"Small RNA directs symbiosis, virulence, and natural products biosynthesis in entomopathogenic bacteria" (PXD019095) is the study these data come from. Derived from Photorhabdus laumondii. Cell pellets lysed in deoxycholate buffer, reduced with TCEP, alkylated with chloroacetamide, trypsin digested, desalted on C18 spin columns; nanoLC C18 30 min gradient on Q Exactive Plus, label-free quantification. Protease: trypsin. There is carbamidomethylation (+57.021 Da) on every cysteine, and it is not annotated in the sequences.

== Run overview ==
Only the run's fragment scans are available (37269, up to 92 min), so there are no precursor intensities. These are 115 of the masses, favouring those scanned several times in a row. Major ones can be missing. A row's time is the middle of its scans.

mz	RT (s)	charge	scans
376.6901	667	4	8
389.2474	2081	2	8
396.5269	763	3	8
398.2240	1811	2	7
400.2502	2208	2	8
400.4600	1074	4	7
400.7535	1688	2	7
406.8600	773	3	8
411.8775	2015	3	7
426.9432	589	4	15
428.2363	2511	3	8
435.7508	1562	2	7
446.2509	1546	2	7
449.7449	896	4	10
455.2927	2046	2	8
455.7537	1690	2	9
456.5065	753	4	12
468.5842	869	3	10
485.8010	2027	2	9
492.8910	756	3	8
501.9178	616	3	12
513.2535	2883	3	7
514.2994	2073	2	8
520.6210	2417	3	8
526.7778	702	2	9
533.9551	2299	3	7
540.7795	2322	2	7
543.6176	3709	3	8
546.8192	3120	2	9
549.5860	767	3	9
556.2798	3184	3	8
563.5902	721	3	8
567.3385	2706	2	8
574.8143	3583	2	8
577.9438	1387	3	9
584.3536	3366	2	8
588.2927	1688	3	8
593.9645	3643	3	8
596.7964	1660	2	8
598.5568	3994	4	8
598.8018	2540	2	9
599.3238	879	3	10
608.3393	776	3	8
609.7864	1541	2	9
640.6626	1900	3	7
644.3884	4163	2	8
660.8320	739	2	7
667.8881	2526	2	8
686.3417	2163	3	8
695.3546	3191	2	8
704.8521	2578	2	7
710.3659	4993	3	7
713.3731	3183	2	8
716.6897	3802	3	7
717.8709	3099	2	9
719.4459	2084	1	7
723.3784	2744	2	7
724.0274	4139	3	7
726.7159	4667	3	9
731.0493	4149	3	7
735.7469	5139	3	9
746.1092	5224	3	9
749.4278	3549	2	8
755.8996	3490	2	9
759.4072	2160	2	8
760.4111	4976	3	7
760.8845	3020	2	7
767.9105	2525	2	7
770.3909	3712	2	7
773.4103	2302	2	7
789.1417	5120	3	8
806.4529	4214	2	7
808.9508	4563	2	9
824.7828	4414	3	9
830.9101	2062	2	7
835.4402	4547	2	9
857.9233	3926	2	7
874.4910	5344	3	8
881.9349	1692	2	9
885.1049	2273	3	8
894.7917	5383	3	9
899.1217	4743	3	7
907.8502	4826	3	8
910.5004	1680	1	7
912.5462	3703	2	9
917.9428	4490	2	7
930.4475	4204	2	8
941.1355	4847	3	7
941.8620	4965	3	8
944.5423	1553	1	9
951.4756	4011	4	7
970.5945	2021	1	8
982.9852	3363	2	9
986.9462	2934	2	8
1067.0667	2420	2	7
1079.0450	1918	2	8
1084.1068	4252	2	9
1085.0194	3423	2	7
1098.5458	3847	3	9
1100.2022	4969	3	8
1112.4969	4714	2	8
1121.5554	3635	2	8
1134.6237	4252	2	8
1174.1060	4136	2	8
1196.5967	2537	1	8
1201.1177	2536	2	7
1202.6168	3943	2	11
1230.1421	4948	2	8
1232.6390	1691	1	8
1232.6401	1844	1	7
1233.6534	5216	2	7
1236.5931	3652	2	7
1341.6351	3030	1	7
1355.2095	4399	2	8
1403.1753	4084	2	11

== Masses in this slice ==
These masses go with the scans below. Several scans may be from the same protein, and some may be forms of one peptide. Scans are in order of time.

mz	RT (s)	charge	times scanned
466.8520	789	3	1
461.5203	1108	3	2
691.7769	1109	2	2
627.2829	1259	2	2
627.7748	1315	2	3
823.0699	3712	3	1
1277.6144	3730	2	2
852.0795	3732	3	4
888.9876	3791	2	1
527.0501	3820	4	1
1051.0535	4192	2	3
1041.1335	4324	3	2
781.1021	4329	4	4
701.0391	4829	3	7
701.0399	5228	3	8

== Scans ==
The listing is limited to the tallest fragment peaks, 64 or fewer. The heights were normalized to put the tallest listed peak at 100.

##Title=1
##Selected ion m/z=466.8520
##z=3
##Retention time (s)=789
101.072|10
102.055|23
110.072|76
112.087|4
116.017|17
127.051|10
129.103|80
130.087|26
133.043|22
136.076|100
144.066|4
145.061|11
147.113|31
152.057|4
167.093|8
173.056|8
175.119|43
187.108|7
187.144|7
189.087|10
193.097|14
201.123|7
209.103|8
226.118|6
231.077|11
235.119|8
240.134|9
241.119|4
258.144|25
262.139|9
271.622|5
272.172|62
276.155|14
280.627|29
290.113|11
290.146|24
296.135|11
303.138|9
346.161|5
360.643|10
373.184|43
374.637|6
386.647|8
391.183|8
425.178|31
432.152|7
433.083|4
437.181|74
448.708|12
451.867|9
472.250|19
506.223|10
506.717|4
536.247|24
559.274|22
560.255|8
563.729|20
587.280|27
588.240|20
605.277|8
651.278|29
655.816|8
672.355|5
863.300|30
Candidates:
* GTHEYCDVM[Oxidation]DR (confidence 99%)
Annotation: 175.119 -> y1; 290.146 -> y2; 437.181 -> y3; 536.247 -> y4; 651.278 -> y5; 296.135 -> b3; 425.178 -> b4; 588.240 -> b5; 374.637 -> b6++; 863.300 -> b7; 432.152 -> b7++; 373.184 -> y3-CH4SO; 472.250 -> y4-CH4SO; 587.280 -> y5-CH4SO; 560.255 -> a5; 102.055 -> imm(E); 110.072 -> imm(H); 112.087 -> imm(R-NH3); 133.043 -> imm(C(cam)); 136.076 -> imm(Y)

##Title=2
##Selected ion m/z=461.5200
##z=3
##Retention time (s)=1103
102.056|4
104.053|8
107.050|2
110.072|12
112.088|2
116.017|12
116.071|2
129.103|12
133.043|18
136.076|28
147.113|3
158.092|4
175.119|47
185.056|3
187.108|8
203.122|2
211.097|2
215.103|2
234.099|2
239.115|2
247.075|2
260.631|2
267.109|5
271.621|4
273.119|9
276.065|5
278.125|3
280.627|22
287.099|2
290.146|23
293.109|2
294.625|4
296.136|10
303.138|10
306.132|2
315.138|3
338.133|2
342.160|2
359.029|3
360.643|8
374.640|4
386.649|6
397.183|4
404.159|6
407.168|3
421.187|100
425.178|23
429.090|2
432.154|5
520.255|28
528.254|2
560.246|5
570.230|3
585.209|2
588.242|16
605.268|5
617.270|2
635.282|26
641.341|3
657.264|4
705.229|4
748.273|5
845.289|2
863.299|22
Compared with scan 1, this peptide measures about 16.00 Da lighter. The peaks in common include that scan's b3, b4, b5, b6++, b7, b7++, y1 and y2. Moved by the same mass: that scan's y3 to 421.187, y4 to 520.255, y5 to 635.282.
Candidates:
* GTHEYCDVMDR (confidence 99%)
Annotation: 175.119 -> y1; 290.146 -> y2; 421.187 -> y3; 211.097 -> y3++; 520.255 -> y4; 260.631 -> y4++; 635.282 -> y5; 296.136 -> b3; 425.178 -> b4; 588.242 -> b5; 294.625 -> b5++; 748.273 -> b6; 374.640 -> b6++; 863.299 -> b7; 432.154 -> b7++; 158.092 -> y1-NH3; 273.119 -> y2-NH3; 404.159 -> y3-NH3; 617.270 -> y5-H2O; 278.125 -> b3-H2O; 407.168 -> b4-H2O; 570.230 -> b5-H2O; 845.289 -> b7-H2O; 397.183 -> a4; 560.246 -> a5; 187.108 -> internal-DV-CO; 215.103 -> internal-DV; 239.115 -> internal-TH; 247.075 -> internal-MD; 267.109 -> internal-HE; 276.065 -> internal-CD; 293.109 -> internal-EY; 102.056 -> imm(E); 104.053 -> imm(M); 110.072 -> imm(H); 112.088 -> imm(R-NH3); 133.043 -> imm(C(cam)); 136.076 -> imm(Y)

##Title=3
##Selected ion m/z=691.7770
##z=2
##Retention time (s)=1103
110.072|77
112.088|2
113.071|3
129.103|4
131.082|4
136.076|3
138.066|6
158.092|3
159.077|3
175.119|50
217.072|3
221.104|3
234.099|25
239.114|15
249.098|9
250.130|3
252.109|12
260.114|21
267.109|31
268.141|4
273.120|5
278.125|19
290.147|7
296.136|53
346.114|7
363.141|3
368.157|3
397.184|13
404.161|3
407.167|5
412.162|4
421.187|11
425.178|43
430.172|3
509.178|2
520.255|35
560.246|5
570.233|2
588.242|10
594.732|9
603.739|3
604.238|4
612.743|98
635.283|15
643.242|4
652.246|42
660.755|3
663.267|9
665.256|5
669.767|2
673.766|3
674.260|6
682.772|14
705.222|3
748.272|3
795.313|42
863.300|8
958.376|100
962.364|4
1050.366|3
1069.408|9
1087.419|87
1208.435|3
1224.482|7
The same neutral mass as scan 2, in a different charge state and at about the same time. The peaks in common include scan 2's b5, b6, b7, y1, y2, y3, y4 and y5.
Candidates:
* GTHEYCDVMDR (confidence 99%)
Annotation: 175.119 -> y1; 290.147 -> y2; 421.187 -> y3; 520.255 -> y4; 635.283 -> y5; 795.313 -> y6; 958.376 -> y7; 1087.419 -> y8; 1224.482 -> y9; 612.743 -> y9++; 663.267 -> y10++; 159.077 -> b2; 296.136 -> b3; 425.178 -> b4; 588.242 -> b5; 748.272 -> b6; 863.300 -> b7; 962.364 -> b8; 1208.435 -> b10; 158.092 -> y1-NH3; 273.120 -> y2-NH3; 404.161 -> y3-NH3; 1069.408 -> y8-H2O; 603.739 -> y9-H2O++; 278.125 -> b3-H2O; 407.167 -> b4-H2O; 570.233 -> b5-H2O; 131.082 -> a2; 268.141 -> a3; 397.184 -> a4; 560.246 -> a5; 682.772 -> p-H2O++; 221.104 -> internal-TH-H2O; 239.114 -> internal-TH; 249.098 -> internal-HE-H2O; 267.109 -> internal-HE; 368.157 -> internal-THE; 412.162 -> internal-HEY-H2O; 430.172 -> internal-HEY; 110.072 -> imm(H); 112.088 -> imm(R-NH3); 136.076 -> imm(Y); 604.238 -> y9-H2O++ 13C

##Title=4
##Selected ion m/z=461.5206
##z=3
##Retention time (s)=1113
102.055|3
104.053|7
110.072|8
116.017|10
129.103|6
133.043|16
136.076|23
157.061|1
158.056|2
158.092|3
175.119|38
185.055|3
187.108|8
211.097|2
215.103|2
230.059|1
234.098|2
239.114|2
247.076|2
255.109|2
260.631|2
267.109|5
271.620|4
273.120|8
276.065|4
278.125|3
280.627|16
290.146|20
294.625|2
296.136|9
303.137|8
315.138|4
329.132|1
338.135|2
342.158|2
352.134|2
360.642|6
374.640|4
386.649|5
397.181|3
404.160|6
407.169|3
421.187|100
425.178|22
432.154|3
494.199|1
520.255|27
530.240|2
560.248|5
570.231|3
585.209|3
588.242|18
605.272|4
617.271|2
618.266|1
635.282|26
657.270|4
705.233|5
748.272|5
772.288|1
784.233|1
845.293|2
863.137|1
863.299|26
Same neutral mass as scan 3, in a different charge state and at about the same time. The peaks in common include that scan's b5, b6, b7, y1, y2, y3, y4 and y5.
Candidates:
* GTHEYCDVMDR (confidence 99%)
Annotation: 175.119 -> y1; 290.146 -> y2; 421.187 -> y3; 211.097 -> y3++; 520.255 -> y4; 260.631 -> y4++; 635.282 -> y5; 296.136 -> b3; 425.178 -> b4; 588.242 -> b5; 294.625 -> b5++; 748.272 -> b6; 374.640 -> b6++; 863.299 -> b7; 432.154 -> b7++; 158.092 -> y1-NH3; 273.120 -> y2-NH3; 404.160 -> y3-NH3; 617.271 -> y5-H2O; 278.125 -> b3-H2O; 407.169 -> b4-H2O; 570.231 -> b5-H2O; 845.293 -> b7-H2O; 397.181 -> a4; 560.248 -> a5; 187.108 -> internal-DV-CO; 215.103 -> internal-DV; 239.114 -> internal-TH; 247.076 -> internal-MD; 267.109 -> internal-HE; 276.065 -> internal-CD; 102.055 -> imm(E); 104.053 -> imm(M); 110.072 -> imm(H); 133.043 -> imm(C(cam)); 136.076 -> imm(Y); 618.266 -> y5-H2O 13C

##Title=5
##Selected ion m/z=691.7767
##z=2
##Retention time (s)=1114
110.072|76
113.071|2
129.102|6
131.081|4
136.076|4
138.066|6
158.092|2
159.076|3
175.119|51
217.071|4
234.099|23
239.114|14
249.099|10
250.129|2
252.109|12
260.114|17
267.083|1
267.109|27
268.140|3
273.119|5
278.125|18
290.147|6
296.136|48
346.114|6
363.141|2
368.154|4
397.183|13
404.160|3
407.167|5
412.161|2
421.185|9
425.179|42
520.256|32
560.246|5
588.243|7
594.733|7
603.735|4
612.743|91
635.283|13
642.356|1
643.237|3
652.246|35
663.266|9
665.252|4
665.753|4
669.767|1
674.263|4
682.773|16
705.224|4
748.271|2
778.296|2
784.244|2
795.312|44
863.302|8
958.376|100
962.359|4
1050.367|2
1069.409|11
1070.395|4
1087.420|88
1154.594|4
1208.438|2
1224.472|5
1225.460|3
Same precursor as scan 3 and at about the same time. Recurring here: scan 3's y4, y5, y6, y7, y8, y9, y9++ and y10++.
Candidates:
* GTHEYCDVMDR (confidence 99%)
Annotation: 175.119 -> y1; 290.147 -> y2; 421.185 -> y3; 520.256 -> y4; 635.283 -> y5; 795.312 -> y6; 958.376 -> y7; 1087.420 -> y8; 1224.472 -> y9; 612.743 -> y9++; 663.266 -> y10++; 159.076 -> b2; 296.136 -> b3; 425.179 -> b4; 588.243 -> b5; 748.271 -> b6; 863.302 -> b7; 962.359 -> b8; 1208.438 -> b10; 158.092 -> y1-NH3; 273.119 -> y2-NH3; 404.160 -> y3-NH3; 1069.409 -> y8-H2O; 1070.395 -> y8-NH3; 603.735 -> y9-H2O++; 278.125 -> b3-H2O; 407.167 -> b4-H2O; 131.081 -> a2; 268.140 -> a3; 397.183 -> a4; 560.246 -> a5; 682.773 -> p-H2O++; 239.114 -> internal-TH; 249.099 -> internal-HE-H2O; 267.109 -> internal-HE; 368.154 -> internal-THE; 110.072 -> imm(H); 136.076 -> imm(Y); 1225.460 -> y9 13C

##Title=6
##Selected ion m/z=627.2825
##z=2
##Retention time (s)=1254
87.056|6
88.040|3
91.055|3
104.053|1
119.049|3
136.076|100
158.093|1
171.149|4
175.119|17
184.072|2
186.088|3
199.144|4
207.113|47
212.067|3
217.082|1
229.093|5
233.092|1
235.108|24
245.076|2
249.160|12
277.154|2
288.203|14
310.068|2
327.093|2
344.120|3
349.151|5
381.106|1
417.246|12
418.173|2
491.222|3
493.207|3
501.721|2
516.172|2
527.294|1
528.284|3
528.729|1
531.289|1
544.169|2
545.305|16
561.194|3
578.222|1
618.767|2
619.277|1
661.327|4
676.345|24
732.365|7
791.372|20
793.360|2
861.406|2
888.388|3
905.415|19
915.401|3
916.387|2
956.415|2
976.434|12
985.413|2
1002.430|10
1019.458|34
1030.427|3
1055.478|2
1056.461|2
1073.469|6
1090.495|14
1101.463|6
Candidates:
* YANNDMQELR (confidence 99%)
Annotation: 175.119 -> y1; 288.203 -> y2; 417.246 -> y3; 545.305 -> y4; 676.345 -> y5; 791.372 -> y6; 905.415 -> y7; 1019.458 -> y8; 1090.495 -> y9; 235.108 -> b2; 349.151 -> b3; 578.222 -> b5; 158.093 -> y1-NH3; 527.294 -> y4-H2O; 888.388 -> y7-NH3; 1002.430 -> y8-NH3; 501.721 -> y8-NH3++; 1073.469 -> y9-NH3; 561.194 -> b5-NH3; 207.113 -> a2; 618.767 -> p-NH3++; 186.088 -> internal-AN; 229.093 -> internal-NN; 344.120 -> internal-NND; 87.056 -> imm(N); 88.040 -> imm(D); 104.053 -> imm(M); 136.076 -> imm(Y); 619.277 -> p-NH3++ 13C

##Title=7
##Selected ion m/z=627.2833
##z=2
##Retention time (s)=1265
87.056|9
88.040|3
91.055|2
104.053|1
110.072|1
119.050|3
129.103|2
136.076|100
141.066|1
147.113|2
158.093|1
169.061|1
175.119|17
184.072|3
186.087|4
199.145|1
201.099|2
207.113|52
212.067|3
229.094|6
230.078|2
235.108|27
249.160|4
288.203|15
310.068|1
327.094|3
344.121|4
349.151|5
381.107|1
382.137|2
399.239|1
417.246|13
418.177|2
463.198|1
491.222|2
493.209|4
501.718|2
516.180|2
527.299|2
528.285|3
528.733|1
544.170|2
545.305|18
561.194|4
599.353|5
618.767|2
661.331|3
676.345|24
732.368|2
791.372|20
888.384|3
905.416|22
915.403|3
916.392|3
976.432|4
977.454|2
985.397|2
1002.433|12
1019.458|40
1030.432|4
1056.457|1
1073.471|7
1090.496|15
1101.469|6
Same precursor as scan 6 and at about the same time. The peaks in common include scan 6's y2, y3, y4, y5, y6, y7, y8 and y9.
Candidates:
* YANNDMQELR (confidence 99%)
Annotation: 175.119 -> y1; 288.203 -> y2; 417.246 -> y3; 545.305 -> y4; 676.345 -> y5; 791.372 -> y6; 905.416 -> y7; 1019.458 -> y8; 1090.496 -> y9; 235.108 -> b2; 349.151 -> b3; 463.198 -> b4; 158.093 -> y1-NH3; 399.239 -> y3-H2O; 527.299 -> y4-H2O; 888.384 -> y7-NH3; 1002.433 -> y8-NH3; 501.718 -> y8-NH3++; 1073.471 -> y9-NH3; 561.194 -> b5-NH3; 207.113 -> a2; 618.767 -> p-NH3++; 186.087 -> internal-AN; 201.099 -> internal-NN-CO; 229.094 -> internal-NN; 230.078 -> internal-ND; 344.121 -> internal-NND; 87.056 -> imm(N); 88.040 -> imm(D); 104.053 -> imm(M); 136.076 -> imm(Y)

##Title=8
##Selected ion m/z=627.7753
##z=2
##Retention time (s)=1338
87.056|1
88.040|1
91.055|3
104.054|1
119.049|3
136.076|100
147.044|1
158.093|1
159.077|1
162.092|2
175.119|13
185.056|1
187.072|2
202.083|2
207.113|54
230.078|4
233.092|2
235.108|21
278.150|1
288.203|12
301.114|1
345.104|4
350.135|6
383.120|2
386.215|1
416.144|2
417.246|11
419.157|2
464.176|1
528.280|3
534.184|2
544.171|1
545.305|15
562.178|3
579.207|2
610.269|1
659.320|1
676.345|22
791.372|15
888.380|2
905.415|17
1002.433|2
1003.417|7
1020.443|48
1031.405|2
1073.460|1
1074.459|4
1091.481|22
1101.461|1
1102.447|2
Compared with scan 7, this peptide measures about 0.98 Da heavier. The peaks in common include that scan's b2, y1, y2, y3, y4, y5, y6 and y7. Moved by the same mass: that scan's b3 to 350.135, b4 to 464.176, y8 to 1020.443, y9 to 1091.481.
Candidates:
* YAN[Deamidated]NDMQELR (confidence 99%)
Annotation: 175.119 -> y1; 288.203 -> y2; 417.246 -> y3; 545.305 -> y4; 676.345 -> y5; 791.372 -> y6; 905.415 -> y7; 1020.443 -> y8; 1091.481 -> y9; 235.108 -> b2; 350.135 -> b3; 464.176 -> b4; 579.207 -> b5; 158.093 -> y1-NH3; 528.280 -> y4-NH3; 659.320 -> y5-NH3; 1002.433 -> y8-H2O; 1003.417 -> y8-NH3; 1073.460 -> y9-H2O; 1074.459 -> y9-NH3; 562.178 -> b5-NH3; 207.113 -> a2; 159.077 -> internal-AN[Deamidated]-CO; 187.072 -> internal-AN[Deamidated]; 202.083 -> internal-N[Deamidated]N-CO; 230.078 -> internal-N[Deamidated]N; 301.114 -> internal-AN[Deamidated]N; 345.104 -> internal-N[Deamidated]ND; 416.144 -> internal-AN[Deamidated]ND; 87.056 -> imm(N); 88.040 -> imm(D); 104.054 -> imm(M); 136.076 -> imm(Y)

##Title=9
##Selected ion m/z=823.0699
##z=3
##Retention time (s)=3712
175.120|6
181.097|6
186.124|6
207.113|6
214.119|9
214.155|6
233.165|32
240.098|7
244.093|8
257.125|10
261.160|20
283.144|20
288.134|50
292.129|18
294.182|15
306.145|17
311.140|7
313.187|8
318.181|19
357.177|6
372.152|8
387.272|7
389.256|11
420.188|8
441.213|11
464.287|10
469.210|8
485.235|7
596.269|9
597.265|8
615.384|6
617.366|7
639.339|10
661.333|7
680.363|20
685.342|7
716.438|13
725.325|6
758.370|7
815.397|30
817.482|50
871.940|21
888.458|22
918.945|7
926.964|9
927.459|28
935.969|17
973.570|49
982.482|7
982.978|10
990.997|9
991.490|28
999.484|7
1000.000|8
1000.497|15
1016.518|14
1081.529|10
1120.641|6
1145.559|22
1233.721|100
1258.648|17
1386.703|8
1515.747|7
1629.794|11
Candidates:
* ASFYQQINEQLEQAHSEGLFK (confidence 99%)
Annotation: 294.182 -> y2; 464.287 -> y4; 680.363 -> y6; 888.458 -> y8; 1016.518 -> y9; 1145.559 -> y10; 1258.648 -> y11; 1386.703 -> y12; 1515.747 -> y13; 758.370 -> y13++; 1629.794 -> y14; 815.397 -> y14++; 871.940 -> y15++; 935.969 -> y16++; 1000.000 -> y17++; 306.145 -> b3; 469.210 -> b4; 597.265 -> b5; 725.325 -> b6; 389.256 -> y3-H2O; 999.484 -> y9-NH3; 685.342 -> y12-NH3++; 926.964 -> y16-H2O++; 927.459 -> y16-NH3++; 990.997 -> y17-H2O++; 991.490 -> y17-NH3++; 288.134 -> b3-H2O; 441.213 -> a4; 233.165 -> internal-LF-CO; 244.093 -> internal-NE; 257.125 -> internal-QQ; 261.160 -> internal-LF; 283.144 -> internal-FY-CO; 292.129 -> internal-YQ; 311.140 -> internal-FY; 318.181 -> internal-GLF; 357.177 -> internal-INE; 372.152 -> internal-NEQ; 420.188 -> internal-YQQ; 485.235 -> internal-QINE; 1000.497 -> y17++ 13C

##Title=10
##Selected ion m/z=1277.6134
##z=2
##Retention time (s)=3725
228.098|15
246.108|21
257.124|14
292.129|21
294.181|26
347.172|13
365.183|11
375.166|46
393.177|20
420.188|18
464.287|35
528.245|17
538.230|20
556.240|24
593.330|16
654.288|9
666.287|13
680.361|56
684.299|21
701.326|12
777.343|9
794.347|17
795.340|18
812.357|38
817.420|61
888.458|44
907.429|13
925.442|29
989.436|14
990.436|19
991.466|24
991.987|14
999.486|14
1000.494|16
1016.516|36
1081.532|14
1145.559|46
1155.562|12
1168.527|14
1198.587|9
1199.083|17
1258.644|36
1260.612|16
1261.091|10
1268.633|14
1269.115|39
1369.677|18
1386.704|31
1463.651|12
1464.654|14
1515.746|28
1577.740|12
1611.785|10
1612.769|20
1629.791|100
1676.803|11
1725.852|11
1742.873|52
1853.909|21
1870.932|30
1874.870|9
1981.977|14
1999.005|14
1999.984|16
Compared with scan 9, this peptide measures about 87.02 Da heavier. Recurring here: that scan's y6, y8, y9, y10, y11, y12, y13 and y14. Shifted by that mass: scan 9's b3 to 393.177 (b4 here), b4 to 556.240 (b5 here), b5 to 684.299 (b6 here), b6 to 812.357 (b7 here).
Candidates:
* SASFYQQINEQLEQAHSEGLFK (confidence 99%)
Annotation: 294.181 -> y2; 464.287 -> y4; 593.330 -> y5; 680.361 -> y6; 817.420 -> y7; 888.458 -> y8; 1016.516 -> y9; 1145.559 -> y10; 1258.644 -> y11; 1386.704 -> y12; 1515.746 -> y13; 1629.791 -> y14; 1742.873 -> y15; 1870.932 -> y16; 1999.005 -> y17; 1081.532 -> y18++; 1198.587 -> y20++; 246.108 -> b3; 393.177 -> b4; 556.240 -> b5; 684.299 -> b6; 812.357 -> b7; 925.442 -> b8; 1168.527 -> b10; 1874.870 -> b16; 999.486 -> y9-NH3; 1369.677 -> y12-NH3; 1611.785 -> y14-H2O; 1612.769 -> y14-NH3; 1725.852 -> y15-NH3; 1853.909 -> y16-NH3; 1981.977 -> y17-NH3; 228.098 -> b3-H2O; 375.166 -> b4-H2O; 538.230 -> b5-H2O; 666.287 -> b6-H2O; 794.347 -> b7-H2O; 907.429 -> b8-H2O; 365.183 -> a4; 528.245 -> a5; 257.124 -> internal-QQ; 292.129 -> internal-YQ; 420.188 -> internal-YQQ; 795.340 -> b7-H2O 13C; 1000.494 -> y9-NH3 13C; 1199.083 -> y20++ 13C; 1999.984 -> y17 13C

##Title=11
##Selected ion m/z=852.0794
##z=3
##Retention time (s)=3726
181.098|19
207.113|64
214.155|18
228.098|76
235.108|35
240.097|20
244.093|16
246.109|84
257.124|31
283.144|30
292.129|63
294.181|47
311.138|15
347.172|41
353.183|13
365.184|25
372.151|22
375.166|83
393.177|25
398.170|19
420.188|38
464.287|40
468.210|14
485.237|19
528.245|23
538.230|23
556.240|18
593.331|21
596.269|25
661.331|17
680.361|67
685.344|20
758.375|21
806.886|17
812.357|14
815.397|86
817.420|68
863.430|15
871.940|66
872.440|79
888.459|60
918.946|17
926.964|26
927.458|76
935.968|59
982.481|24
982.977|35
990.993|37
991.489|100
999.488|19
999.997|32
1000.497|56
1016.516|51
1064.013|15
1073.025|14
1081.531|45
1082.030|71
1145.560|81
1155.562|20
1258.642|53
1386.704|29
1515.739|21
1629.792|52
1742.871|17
Same neutral mass as scan 10, in a different charge state and at about the same time. Shared peaks include scan 10's y9, y10, y11, y12, y13, y14, y15 and y18++.
Candidates:
* SASFYQQINEQLEQAHSEGLFK (confidence 99%)
Annotation: 294.181 -> y2; 464.287 -> y4; 593.331 -> y5; 680.361 -> y6; 817.420 -> y7; 888.459 -> y8; 1016.516 -> y9; 1145.560 -> y10; 1258.642 -> y11; 1386.704 -> y12; 1515.739 -> y13; 758.375 -> y13++; 1629.792 -> y14; 815.397 -> y14++; 1742.871 -> y15; 871.940 -> y15++; 935.968 -> y16++; 999.997 -> y17++; 1081.531 -> y18++; 246.109 -> b3; 393.177 -> b4; 556.240 -> b5; 812.357 -> b7; 999.488 -> y9-NH3; 685.344 -> y12-NH3++; 806.886 -> y14-NH3++; 863.430 -> y15-NH3++; 926.964 -> y16-H2O++; 927.458 -> y16-NH3++; 990.993 -> y17-H2O++; 991.489 -> y17-NH3++; 1073.025 -> y18-NH3++; 228.098 -> b3-H2O; 375.166 -> b4-H2O; 538.230 -> b5-H2O; 365.184 -> a4; 528.245 -> a5; 207.113 -> internal-SF-CO; 235.108 -> internal-SF; 244.093 -> internal-NE; 257.124 -> internal-QQ; 283.144 -> internal-FY-CO; 292.129 -> internal-YQ; 311.138 -> internal-FY; 372.151 -> internal-NEQ; 398.170 -> internal-SFY; 420.188 -> internal-YQQ; 485.237 -> internal-QINE; 872.440 -> y15++ 13C; 1000.497 -> y17++ 13C; 1082.030 -> y18++ 13C

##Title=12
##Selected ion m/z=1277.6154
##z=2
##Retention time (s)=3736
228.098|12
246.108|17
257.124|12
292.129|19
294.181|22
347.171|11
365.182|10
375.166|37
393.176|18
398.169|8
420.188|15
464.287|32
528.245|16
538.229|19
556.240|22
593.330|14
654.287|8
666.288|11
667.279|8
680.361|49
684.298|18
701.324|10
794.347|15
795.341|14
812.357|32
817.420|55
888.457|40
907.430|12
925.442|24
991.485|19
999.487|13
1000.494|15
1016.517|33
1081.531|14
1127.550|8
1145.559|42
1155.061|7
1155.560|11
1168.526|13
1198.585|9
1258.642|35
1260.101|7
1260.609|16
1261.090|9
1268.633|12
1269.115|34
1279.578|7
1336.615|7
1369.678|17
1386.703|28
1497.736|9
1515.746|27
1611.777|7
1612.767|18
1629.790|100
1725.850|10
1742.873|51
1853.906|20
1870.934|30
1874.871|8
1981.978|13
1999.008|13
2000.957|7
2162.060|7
Same neutral mass as scan 11, at another charge and at about the same time. Recurring here: that scan's y9, y10, y11, y12, y13, y14, y15 and y18++.
Candidates:
* SASFYQQINEQLEQAHSEGLFK (confidence 99%)
Annotation: 294.181 -> y2; 464.287 -> y4; 593.330 -> y5; 680.361 -> y6; 817.420 -> y7; 888.457 -> y8; 1016.517 -> y9; 1145.559 -> y10; 1258.642 -> y11; 1386.703 -> y12; 1515.746 -> y13; 1629.790 -> y14; 1742.873 -> y15; 1870.934 -> y16; 2162.060 -> y18; 1081.531 -> y18++; 1155.061 -> y19++; 1198.585 -> y20++; 246.108 -> b3; 393.176 -> b4; 556.240 -> b5; 684.298 -> b6; 812.357 -> b7; 925.442 -> b8; 1168.526 -> b10; 1874.871 -> b16; 999.487 -> y9-NH3; 1127.550 -> y10-H2O; 1369.678 -> y12-NH3; 1497.736 -> y13-H2O; 1611.777 -> y14-H2O; 1612.767 -> y14-NH3; 1725.850 -> y15-NH3; 1853.906 -> y16-NH3; 1981.978 -> y17-NH3; 991.485 -> y17-NH3++; 228.098 -> b3-H2O; 375.166 -> b4-H2O; 538.229 -> b5-H2O; 666.288 -> b6-H2O; 794.347 -> b7-H2O; 907.430 -> b8-H2O; 365.182 -> a4; 528.245 -> a5; 257.124 -> internal-QQ; 292.129 -> internal-YQ; 398.169 -> internal-SFY; 420.188 -> internal-YQQ; 795.341 -> b7-H2O 13C; 1000.494 -> y9-NH3 13C; 1155.560 -> y19++ 13C

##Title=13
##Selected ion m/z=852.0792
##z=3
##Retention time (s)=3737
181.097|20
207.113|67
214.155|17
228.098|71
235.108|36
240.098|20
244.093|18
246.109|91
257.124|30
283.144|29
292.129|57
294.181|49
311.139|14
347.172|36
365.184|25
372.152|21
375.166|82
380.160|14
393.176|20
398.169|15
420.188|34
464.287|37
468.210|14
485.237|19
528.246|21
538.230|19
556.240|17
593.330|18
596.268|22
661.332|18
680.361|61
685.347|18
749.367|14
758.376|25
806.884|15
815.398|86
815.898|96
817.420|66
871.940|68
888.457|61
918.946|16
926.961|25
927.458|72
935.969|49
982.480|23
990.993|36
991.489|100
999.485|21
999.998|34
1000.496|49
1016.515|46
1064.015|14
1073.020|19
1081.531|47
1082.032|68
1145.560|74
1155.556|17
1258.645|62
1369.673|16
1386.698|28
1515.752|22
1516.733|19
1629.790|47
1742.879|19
The same neutral mass as scan 12, at another charge and at about the same time. Shared peaks include scan 12's y9, y10, y11, y12, y13, y14, y15 and y18++.
Candidates:
* SASFYQQINEQLEQAHSEGLFK (confidence 99%)
Annotation: 294.181 -> y2; 464.287 -> y4; 593.330 -> y5; 680.361 -> y6; 817.420 -> y7; 888.457 -> y8; 1016.515 -> y9; 1145.560 -> y10; 1258.645 -> y11; 1386.698 -> y12; 1515.752 -> y13; 758.376 -> y13++; 1629.790 -> y14; 815.398 -> y14++; 1742.879 -> y15; 871.940 -> y15++; 935.969 -> y16++; 999.998 -> y17++; 1081.531 -> y18++; 246.109 -> b3; 393.176 -> b4; 556.240 -> b5; 999.485 -> y9-NH3; 1369.673 -> y12-NH3; 685.347 -> y12-NH3++; 749.367 -> y13-H2O++; 806.884 -> y14-NH3++; 926.961 -> y16-H2O++; 927.458 -> y16-NH3++; 990.993 -> y17-H2O++; 991.489 -> y17-NH3++; 1073.020 -> y18-NH3++; 228.098 -> b3-H2O; 375.166 -> b4-H2O; 538.230 -> b5-H2O; 365.184 -> a4; 528.246 -> a5; 207.113 -> internal-SF-CO; 235.108 -> internal-SF; 244.093 -> internal-NE; 257.124 -> internal-QQ; 283.144 -> internal-FY-CO; 292.129 -> internal-YQ; 311.139 -> internal-FY; 372.152 -> internal-NEQ; 380.160 -> internal-SFY-H2O; 398.169 -> internal-SFY; 420.188 -> internal-YQQ; 485.237 -> internal-QINE; 815.898 -> y14++ 13C; 1000.496 -> y17++ 13C; 1082.032 -> y18++ 13C; 1516.733 -> y13 13C

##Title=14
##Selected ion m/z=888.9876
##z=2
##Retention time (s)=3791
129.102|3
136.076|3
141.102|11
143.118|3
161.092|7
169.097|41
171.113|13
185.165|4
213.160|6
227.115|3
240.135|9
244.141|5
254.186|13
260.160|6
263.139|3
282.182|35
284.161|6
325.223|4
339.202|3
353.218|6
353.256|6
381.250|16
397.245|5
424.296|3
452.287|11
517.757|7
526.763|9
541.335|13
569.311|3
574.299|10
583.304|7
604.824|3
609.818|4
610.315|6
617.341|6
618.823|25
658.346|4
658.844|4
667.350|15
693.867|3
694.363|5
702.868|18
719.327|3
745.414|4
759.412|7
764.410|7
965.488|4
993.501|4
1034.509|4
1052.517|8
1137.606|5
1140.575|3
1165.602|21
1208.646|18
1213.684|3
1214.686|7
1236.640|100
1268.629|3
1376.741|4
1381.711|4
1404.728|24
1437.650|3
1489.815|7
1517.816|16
Candidates:
* SRPYLFSNSLAPAIVAA (confidence 99%)
Annotation: 161.092 -> y2; 260.160 -> y3; 541.335 -> y6; 244.141 -> b2; 617.341 -> b5; 764.410 -> b6; 965.488 -> b8; 1052.517 -> b9; 526.763 -> b9++; 1165.602 -> b10; 583.304 -> b10++; 1236.640 -> b11; 618.823 -> b11++; 667.350 -> b12++; 1404.728 -> b13; 702.868 -> b13++; 1517.816 -> b14; 759.412 -> b14++; 227.115 -> b2-NH3; 1034.509 -> b9-H2O; 517.757 -> b9-H2O++; 574.299 -> b10-H2O++; 609.818 -> b11-H2O++; 610.315 -> b11-NH3++; 658.346 -> b12-H2O++; 693.867 -> b13-H2O++; 1137.606 -> a10; 1208.646 -> a11; 1376.741 -> a13; 1489.815 -> a14; 141.102 -> internal-AP-CO; 143.118 -> internal-VA-CO; 169.097 -> internal-AP; 171.113 -> internal-VA; 185.165 -> internal-IV-CO; 213.160 -> internal-IV; 240.135 -> internal-APA; 282.182 -> internal-LAP; 353.218 -> internal-LAPA; 381.250 -> internal-PAIV; 452.287 -> internal-PAIVA; 136.076 -> imm(Y); 658.844 -> b12-H2O++ 13C; 694.363 -> b13-H2O++ 13C

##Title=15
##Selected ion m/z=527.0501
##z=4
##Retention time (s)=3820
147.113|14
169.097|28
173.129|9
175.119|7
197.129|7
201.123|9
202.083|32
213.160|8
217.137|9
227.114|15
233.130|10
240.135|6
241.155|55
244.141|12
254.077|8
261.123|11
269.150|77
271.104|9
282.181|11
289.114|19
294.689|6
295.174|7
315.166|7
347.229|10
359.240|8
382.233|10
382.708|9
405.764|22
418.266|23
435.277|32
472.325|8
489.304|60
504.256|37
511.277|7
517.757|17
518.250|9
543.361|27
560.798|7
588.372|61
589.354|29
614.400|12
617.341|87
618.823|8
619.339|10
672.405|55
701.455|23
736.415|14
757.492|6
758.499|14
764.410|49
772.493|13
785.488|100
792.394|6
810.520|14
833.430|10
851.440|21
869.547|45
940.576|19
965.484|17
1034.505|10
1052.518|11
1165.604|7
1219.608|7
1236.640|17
Against scan 14, the neutral mass is about 328.21 Da heavier. The peaks in common include that scan's b2, b5, b6, b8, b9, b10, b11 and b11++. Shifted by that mass: that scan's y2 to 489.304 (y5 here), y3 to 588.372 (y6 here), y6 to 869.547 (y9 here).
Candidates:
* SRPYLFSNSLAPAIVAASIK (confidence 99%)
Annotation: 147.113 -> y1; 347.229 -> y3; 418.266 -> y4; 489.304 -> y5; 588.372 -> y6; 294.689 -> y6++; 701.455 -> y7; 772.493 -> y8; 869.547 -> y9; 435.277 -> y9++; 940.576 -> y10; 244.141 -> b2; 504.256 -> b4; 617.341 -> b5; 764.410 -> b6; 382.708 -> b6++; 851.440 -> b7; 965.484 -> b8; 1052.518 -> b9; 1165.604 -> b10; 1236.640 -> b11; 618.823 -> b11++; 201.123 -> y4-NH3++; 736.415 -> y15-NH3++; 227.114 -> b2-NH3; 833.430 -> b7-H2O; 1034.505 -> b9-H2O; 517.757 -> b9-H2O++; 518.250 -> b9-NH3++; 1219.608 -> b11-NH3; 589.354 -> a5; 169.097 -> internal-AP; 202.083 -> internal-SN; 213.160 -> internal-IV; 233.130 -> internal-PY-CO; 240.135 -> internal-APA; 261.123 -> internal-PY; 271.104 -> internal-SNS-H2O; 282.181 -> internal-LAP; 289.114 -> internal-SNS; 315.166 -> internal-NSL

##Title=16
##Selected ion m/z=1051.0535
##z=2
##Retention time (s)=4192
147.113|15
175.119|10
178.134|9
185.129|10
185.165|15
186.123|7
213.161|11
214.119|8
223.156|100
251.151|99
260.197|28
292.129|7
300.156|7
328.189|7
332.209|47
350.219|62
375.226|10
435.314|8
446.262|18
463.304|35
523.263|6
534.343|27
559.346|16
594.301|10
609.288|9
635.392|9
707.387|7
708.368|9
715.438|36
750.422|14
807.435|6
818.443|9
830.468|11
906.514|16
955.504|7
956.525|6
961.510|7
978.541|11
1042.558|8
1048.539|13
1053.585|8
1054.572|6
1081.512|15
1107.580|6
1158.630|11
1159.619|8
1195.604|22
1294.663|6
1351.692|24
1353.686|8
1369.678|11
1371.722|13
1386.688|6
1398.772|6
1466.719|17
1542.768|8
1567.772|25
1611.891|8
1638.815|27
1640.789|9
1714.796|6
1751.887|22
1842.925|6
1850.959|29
Candidates:
* HIVIATDGVFSMDGVIADLK (confidence 99%)
Annotation: 147.113 -> y1; 260.197 -> y2; 375.226 -> y3; 446.262 -> y4; 559.346 -> y5; 715.438 -> y7; 830.468 -> y8; 961.510 -> y9; 1048.539 -> y10; 1195.604 -> y11; 1294.663 -> y12; 1351.692 -> y13; 1466.719 -> y14; 1567.772 -> y15; 1638.815 -> y16; 1751.887 -> y17; 1850.959 -> y18; 251.151 -> b2; 350.219 -> b3; 463.304 -> b4; 534.343 -> b5; 635.392 -> b6; 750.422 -> b7; 807.435 -> b8; 906.514 -> b9; 1053.585 -> b10; 1386.688 -> b13; 1542.768 -> b15; 332.209 -> b3-H2O; 223.156 -> a2; 435.314 -> a4; 1042.558 -> p-NH3++; 185.129 -> internal-IA; 185.165 -> internal-IV-CO; 213.161 -> internal-IV; 300.156 -> internal-IAD; 1054.572 -> b10 13C

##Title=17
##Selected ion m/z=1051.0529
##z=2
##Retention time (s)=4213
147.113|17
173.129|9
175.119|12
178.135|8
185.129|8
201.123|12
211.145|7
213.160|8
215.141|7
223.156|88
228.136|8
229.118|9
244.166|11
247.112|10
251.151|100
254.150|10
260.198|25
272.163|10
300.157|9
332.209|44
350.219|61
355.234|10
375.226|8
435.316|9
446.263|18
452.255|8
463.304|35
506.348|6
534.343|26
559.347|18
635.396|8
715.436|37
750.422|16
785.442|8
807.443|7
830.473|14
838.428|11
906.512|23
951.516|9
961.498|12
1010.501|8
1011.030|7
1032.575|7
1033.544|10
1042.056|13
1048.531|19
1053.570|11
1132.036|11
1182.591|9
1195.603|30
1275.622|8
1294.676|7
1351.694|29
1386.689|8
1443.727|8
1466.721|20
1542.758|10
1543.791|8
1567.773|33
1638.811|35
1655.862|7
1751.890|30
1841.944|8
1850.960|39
Same precursor as scan 16 and at about the same time. Recurring here: that scan's y11, y12, y13, y14, y15, y16, y17 and y18.
Candidates:
* HIVIATDGVFSMDGVIADLK (confidence 99%)
Annotation: 147.113 -> y1; 260.198 -> y2; 375.226 -> y3; 446.263 -> y4; 559.347 -> y5; 715.436 -> y7; 830.473 -> y8; 961.498 -> y9; 1048.531 -> y10; 1195.603 -> y11; 1294.676 -> y12; 1351.694 -> y13; 1466.721 -> y14; 1567.773 -> y15; 1638.811 -> y16; 1751.890 -> y17; 1850.960 -> y18; 251.151 -> b2; 350.219 -> b3; 463.304 -> b4; 534.343 -> b5; 635.396 -> b6; 750.422 -> b7; 807.443 -> b8; 906.512 -> b9; 1053.570 -> b10; 1386.689 -> b13; 1542.758 -> b15; 1655.862 -> b16; 1841.944 -> b18; 332.209 -> b3-H2O; 223.156 -> a2; 435.316 -> a4; 506.348 -> a5; 1042.056 -> p-H2O++; 185.129 -> internal-IA; 201.123 -> internal-DL-CO; 213.160 -> internal-IV; 229.118 -> internal-DL; 300.157 -> internal-IAD

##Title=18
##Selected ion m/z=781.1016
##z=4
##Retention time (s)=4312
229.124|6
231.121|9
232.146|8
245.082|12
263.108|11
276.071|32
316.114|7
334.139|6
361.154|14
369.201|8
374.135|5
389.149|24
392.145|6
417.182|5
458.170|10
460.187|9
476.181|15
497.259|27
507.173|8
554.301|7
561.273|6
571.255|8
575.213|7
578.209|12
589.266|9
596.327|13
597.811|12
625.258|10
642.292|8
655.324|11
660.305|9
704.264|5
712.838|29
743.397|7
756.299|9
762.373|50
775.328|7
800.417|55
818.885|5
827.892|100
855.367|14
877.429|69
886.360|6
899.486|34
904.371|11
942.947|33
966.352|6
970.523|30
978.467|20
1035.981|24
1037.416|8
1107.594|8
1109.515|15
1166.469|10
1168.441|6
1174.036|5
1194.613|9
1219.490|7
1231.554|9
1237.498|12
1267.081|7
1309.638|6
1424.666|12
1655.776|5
Candidates:
* SICDLADEFDAMVMVDDSHAVGFVGAHGR (confidence 99%)
Annotation: 369.201 -> y3; 497.259 -> y5; 596.327 -> y6; 743.397 -> y7; 800.417 -> y8; 899.486 -> y9; 970.523 -> y10; 554.301 -> y11++; 1194.613 -> y12; 597.811 -> y12++; 1309.638 -> y13; 655.324 -> y13++; 1424.666 -> y14; 712.838 -> y14++; 762.373 -> y15++; 827.892 -> y16++; 877.429 -> y17++; 942.947 -> y18++; 978.467 -> y19++; 1035.981 -> y20++; 1109.515 -> y21++; 1174.036 -> y22++; 1231.554 -> y23++; 361.154 -> b3; 476.181 -> b4; 589.266 -> b5; 660.305 -> b6; 775.328 -> b7; 904.371 -> b8; 1166.469 -> b10; 1237.498 -> b11; 818.885 -> y16-H2O++; 458.170 -> b4-H2O; 571.255 -> b5-H2O; 642.292 -> b6-H2O; 886.360 -> b8-H2O; 1219.490 -> b11-H2O; 561.273 -> a5; 231.121 -> internal-MV; 316.114 -> internal-ADE; 334.139 -> internal-FDA; 374.135 -> internal-DEF-H2O; 389.149 -> internal-ICD; 392.145 -> internal-DEF; 417.182 -> internal-DAMV; 460.187 -> internal-CDLA; 507.173 -> internal-DEFD

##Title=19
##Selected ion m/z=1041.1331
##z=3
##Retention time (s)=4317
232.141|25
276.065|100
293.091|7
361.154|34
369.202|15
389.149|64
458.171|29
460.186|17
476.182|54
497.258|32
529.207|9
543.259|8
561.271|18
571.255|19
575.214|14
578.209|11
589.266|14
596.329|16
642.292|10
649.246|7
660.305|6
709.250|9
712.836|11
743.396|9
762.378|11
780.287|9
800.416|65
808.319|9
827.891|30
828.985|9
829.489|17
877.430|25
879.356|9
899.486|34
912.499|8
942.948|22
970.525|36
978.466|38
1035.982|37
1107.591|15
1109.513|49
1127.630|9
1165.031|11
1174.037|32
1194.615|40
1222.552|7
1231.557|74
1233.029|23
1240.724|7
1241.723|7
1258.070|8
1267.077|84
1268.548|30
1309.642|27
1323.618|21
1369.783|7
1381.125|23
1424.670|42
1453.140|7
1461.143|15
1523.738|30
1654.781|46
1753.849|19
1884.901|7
Same neutral mass as scan 18, in a different charge state and at about the same time. Shared peaks include scan 18's y16++, y17++, y18++, y19++, y20++, y21++, y22++ and y23++.
Candidates:
* SICDLADEFDAMVMVDDSHAVGFVGAHGR (confidence 99%)
Annotation: 232.141 -> y2; 369.202 -> y3; 497.258 -> y5; 596.329 -> y6; 743.396 -> y7; 800.416 -> y8; 899.486 -> y9; 970.525 -> y10; 1107.591 -> y11; 1194.615 -> y12; 1309.642 -> y13; 1424.670 -> y14; 712.836 -> y14++; 1523.738 -> y15; 762.378 -> y15++; 1654.781 -> y16; 827.891 -> y16++; 1753.849 -> y17; 877.430 -> y17++; 1884.901 -> y18; 942.948 -> y18++; 978.466 -> y19++; 1035.982 -> y20++; 1109.513 -> y21++; 1174.037 -> y22++; 1231.557 -> y23++; 1267.077 -> y24++; 1323.618 -> y25++; 1381.125 -> y26++; 1461.143 -> y27++; 361.154 -> b3; 476.182 -> b4; 589.266 -> b5; 660.305 -> b6; 1165.031 -> y22-H2O++; 1222.552 -> y23-H2O++; 1258.070 -> y24-H2O++; 458.171 -> b4-H2O; 571.255 -> b5-H2O; 642.292 -> b6-H2O; 561.271 -> a5; 276.065 -> internal-CD; 389.149 -> internal-ICD; 460.186 -> internal-CDLA

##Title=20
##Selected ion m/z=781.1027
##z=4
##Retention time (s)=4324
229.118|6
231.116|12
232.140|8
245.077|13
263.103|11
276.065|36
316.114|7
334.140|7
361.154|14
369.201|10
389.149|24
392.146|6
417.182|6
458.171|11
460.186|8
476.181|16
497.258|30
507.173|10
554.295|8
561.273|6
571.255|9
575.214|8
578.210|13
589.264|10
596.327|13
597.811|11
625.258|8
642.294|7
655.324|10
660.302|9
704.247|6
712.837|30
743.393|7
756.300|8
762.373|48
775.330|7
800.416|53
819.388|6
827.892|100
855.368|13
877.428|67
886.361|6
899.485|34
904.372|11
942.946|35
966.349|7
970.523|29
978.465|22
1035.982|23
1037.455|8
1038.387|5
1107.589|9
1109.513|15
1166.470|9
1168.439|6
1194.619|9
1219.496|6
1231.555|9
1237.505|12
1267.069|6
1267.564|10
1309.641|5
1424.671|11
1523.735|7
The same neutral mass as scan 19, at another charge and at about the same time. The peaks in common include that scan's y16++, y17++, y18++, y19++, y20++, y21++, y23++ and y24++.
Candidates:
* SICDLADEFDAMVMVDDSHAVGFVGAHGR (confidence 99%)
Annotation: 232.140 -> y2; 369.201 -> y3; 497.258 -> y5; 596.327 -> y6; 743.393 -> y7; 800.416 -> y8; 899.485 -> y9; 970.523 -> y10; 1107.589 -> y11; 554.295 -> y11++; 1194.619 -> y12; 597.811 -> y12++; 1309.641 -> y13; 655.324 -> y13++; 1424.671 -> y14; 712.837 -> y14++; 1523.735 -> y15; 762.373 -> y15++; 827.892 -> y16++; 877.428 -> y17++; 942.946 -> y18++; 978.465 -> y19++; 1035.982 -> y20++; 1109.513 -> y21++; 1231.555 -> y23++; 1267.069 -> y24++; 361.154 -> b3; 476.181 -> b4; 589.264 -> b5; 660.302 -> b6; 775.330 -> b7; 904.372 -> b8; 1166.470 -> b10; 1237.505 -> b11; 458.171 -> b4-H2O; 571.255 -> b5-H2O; 642.294 -> b6-H2O; 886.361 -> b8-H2O; 1219.496 -> b11-H2O; 561.273 -> a5; 229.118 -> internal-DL; 231.116 -> internal-MV; 245.077 -> internal-DE; 263.103 -> internal-FD; 276.065 -> internal-CD; 316.114 -> internal-ADE; 334.140 -> internal-FDA; 389.149 -> internal-ICD; 392.146 -> internal-DEF; 417.182 -> internal-DAMV; 460.186 -> internal-CDLA; 507.173 -> internal-DEFD; 1267.564 -> y24++ 13C

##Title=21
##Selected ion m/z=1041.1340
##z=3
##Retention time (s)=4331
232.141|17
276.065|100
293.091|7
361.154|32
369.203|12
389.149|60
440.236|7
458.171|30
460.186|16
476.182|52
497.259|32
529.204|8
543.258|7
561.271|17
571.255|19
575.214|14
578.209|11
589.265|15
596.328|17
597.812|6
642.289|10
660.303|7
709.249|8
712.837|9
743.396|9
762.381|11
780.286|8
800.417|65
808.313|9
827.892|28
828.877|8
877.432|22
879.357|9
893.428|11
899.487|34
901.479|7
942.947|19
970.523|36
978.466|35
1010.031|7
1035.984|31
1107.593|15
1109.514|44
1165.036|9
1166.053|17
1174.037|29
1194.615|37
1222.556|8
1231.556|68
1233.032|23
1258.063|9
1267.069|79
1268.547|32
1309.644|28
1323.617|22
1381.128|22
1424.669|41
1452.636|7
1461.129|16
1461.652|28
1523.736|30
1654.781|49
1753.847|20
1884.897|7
Same neutral mass as scan 20, in a different charge state and at about the same time. Recurring here: that scan's y16++, y17++, y18++, y19++, y20++, y21++, y23++ and y24++.
Candidates:
* SICDLADEFDAMVMVDDSHAVGFVGAHGR (confidence 99%)
Annotation: 232.141 -> y2; 369.203 -> y3; 440.236 -> y4; 497.259 -> y5; 596.328 -> y6; 743.396 -> y7; 800.417 -> y8; 899.487 -> y9; 970.523 -> y10; 1107.593 -> y11; 1194.615 -> y12; 597.812 -> y12++; 1309.644 -> y13; 1424.669 -> y14; 712.837 -> y14++; 1523.736 -> y15; 1654.781 -> y16; 827.892 -> y16++; 1753.847 -> y17; 877.432 -> y17++; 1884.897 -> y18; 942.947 -> y18++; 978.466 -> y19++; 1035.984 -> y20++; 1109.514 -> y21++; 1174.037 -> y22++; 1231.556 -> y23++; 1267.069 -> y24++; 1323.617 -> y25++; 1381.128 -> y26++; 1461.129 -> y27++; 361.154 -> b3; 476.182 -> b4; 589.265 -> b5; 660.303 -> b6; 1165.036 -> y22-H2O++; 1258.063 -> y24-H2O++; 1452.636 -> y27-NH3++; 458.171 -> b4-H2O; 571.255 -> b5-H2O; 642.289 -> b6-H2O; 561.271 -> a5; 276.065 -> internal-CD; 389.149 -> internal-ICD; 460.186 -> internal-CDLA; 1461.652 -> y27++ 13C

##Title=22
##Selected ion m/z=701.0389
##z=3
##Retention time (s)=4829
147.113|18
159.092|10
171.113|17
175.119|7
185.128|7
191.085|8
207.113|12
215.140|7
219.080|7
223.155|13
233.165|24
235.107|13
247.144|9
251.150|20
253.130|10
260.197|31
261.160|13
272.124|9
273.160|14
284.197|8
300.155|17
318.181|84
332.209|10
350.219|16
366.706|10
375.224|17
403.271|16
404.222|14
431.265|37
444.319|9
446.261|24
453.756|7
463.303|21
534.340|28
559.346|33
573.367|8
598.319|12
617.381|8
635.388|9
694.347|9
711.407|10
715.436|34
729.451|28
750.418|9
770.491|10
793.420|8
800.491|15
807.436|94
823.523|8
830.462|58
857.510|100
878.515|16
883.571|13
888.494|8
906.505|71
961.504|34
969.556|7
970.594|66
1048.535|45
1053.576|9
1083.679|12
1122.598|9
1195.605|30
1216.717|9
Same neutral mass as scan 16, in a different charge state, but 11 min later. The peaks in common include scan 16's y3, y4, y5, y7, y8, y9, y10 and y11.
Candidates:
* HIVIATDGVFSMDGVIADLK (confidence 99%)
Annotation: 147.113 -> y1; 260.197 -> y2; 375.224 -> y3; 446.261 -> y4; 559.346 -> y5; 715.436 -> y7; 830.462 -> y8; 961.504 -> y9; 1048.535 -> y10; 1195.605 -> y11; 251.150 -> b2; 350.219 -> b3; 463.303 -> b4; 534.340 -> b5; 635.388 -> b6; 750.418 -> b7; 807.436 -> b8; 404.222 -> b8++; 906.505 -> b9; 453.756 -> b9++; 1053.576 -> b10; 332.209 -> b3-H2O; 617.381 -> b6-H2O; 366.706 -> b7-H2O++; 888.494 -> b9-H2O; 1122.598 -> b11-H2O; 223.155 -> a2; 878.515 -> a9; 185.128 -> internal-IA; 191.085 -> internal-SM-CO; 207.113 -> internal-FS-CO; 219.080 -> internal-SM; 235.107 -> internal-FS; 247.144 -> internal-VF; 272.124 -> internal-DGV; 284.197 -> internal-VIA; 300.155 -> internal-IAD

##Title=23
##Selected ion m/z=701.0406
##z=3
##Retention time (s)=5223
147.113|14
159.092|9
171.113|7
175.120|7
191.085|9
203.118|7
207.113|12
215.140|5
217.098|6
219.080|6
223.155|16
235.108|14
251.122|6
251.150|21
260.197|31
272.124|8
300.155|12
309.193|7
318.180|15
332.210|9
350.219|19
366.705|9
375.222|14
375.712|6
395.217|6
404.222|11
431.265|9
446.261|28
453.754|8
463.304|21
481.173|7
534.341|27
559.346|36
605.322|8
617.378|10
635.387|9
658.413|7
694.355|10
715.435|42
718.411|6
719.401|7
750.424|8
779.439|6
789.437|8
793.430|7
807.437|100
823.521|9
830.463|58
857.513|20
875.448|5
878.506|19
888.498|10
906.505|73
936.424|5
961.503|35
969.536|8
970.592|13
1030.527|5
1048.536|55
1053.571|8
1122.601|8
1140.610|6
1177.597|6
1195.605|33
The same precursor as scan 22, but 7 min later. Shared peaks include scan 22's y3, y4, y5, y7, y8, y9, y10 and y11.
Candidates:
* HIVIATDGVFSMDGVIADLK (confidence 99%)
Annotation: 147.113 -> y1; 260.197 -> y2; 375.222 -> y3; 446.261 -> y4; 559.346 -> y5; 658.413 -> y6; 715.435 -> y7; 830.463 -> y8; 961.503 -> y9; 1048.536 -> y10; 1195.605 -> y11; 251.150 -> b2; 350.219 -> b3; 463.304 -> b4; 534.341 -> b5; 635.387 -> b6; 375.712 -> b7++; 807.437 -> b8; 404.222 -> b8++; 906.505 -> b9; 453.754 -> b9++; 1053.571 -> b10; 1140.610 -> b11; 1030.527 -> y10-H2O; 1177.597 -> y11-H2O; 332.210 -> b3-H2O; 617.378 -> b6-H2O; 309.193 -> b6-H2O++; 366.705 -> b7-H2O++; 395.217 -> b8-H2O++; 888.498 -> b9-H2O; 1122.601 -> b11-H2O; 223.155 -> a2; 779.439 -> a8; 878.506 -> a9; 191.085 -> internal-SM-CO; 207.113 -> internal-FS-CO; 217.098 -> internal-FS-H2O; 219.080 -> internal-SM; 235.108 -> internal-FS; 272.124 -> internal-DGV; 300.155 -> internal-IAD; 481.173 -> internal-FSMD

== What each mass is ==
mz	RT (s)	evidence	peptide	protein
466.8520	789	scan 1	GTHEYCDVM[Oxidation]DR	kbl
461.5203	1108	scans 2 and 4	GTHEYCDVMDR	kbl
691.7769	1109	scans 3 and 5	GTHEYCDVMDR	kbl
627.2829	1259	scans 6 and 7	YANNDMQELR	kbl
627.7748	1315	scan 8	YAN[Deamidated]NDMQELR	kbl
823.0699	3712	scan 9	ASFYQQINEQLEQAHSEGLFK	kbl
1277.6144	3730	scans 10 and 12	SASFYQQINEQLEQAHSEGLFK	kbl
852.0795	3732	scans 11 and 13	SASFYQQINEQLEQAHSEGLFK	kbl
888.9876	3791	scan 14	SRPYLFSNSLAPAIVAA	kbl
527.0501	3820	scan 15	SRPYLFSNSLAPAIVAASIK	kbl
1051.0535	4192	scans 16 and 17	HIVIATDGVFSMDGVIADLK	kbl
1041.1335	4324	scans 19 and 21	SICDLADEFDAMVMVDDSHAVGFVGAHGR	kbl
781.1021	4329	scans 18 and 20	SICDLADEFDAMVMVDDSHAVGFVGAHGR	kbl
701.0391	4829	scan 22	HIVIATDGVFSMDGVIADLK	kbl
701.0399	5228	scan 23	HIVIATDGVFSMDGVIADLK	kbl

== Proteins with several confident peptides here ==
- Scans 1, 2, 3, 4, 5, 6, 7, 8, 9, 10, 11, 12, 13, 14, 15, 16, 17, 18, 19, 20, 21, 22 and 23: 8 peptides of 2-amino-3-ketobutyrate coenzyme A ligase (kbl, A0A6L9JRC1). These scans cover residues 2-23, 153-162, 175-234 and 268-287 of its 398 residues.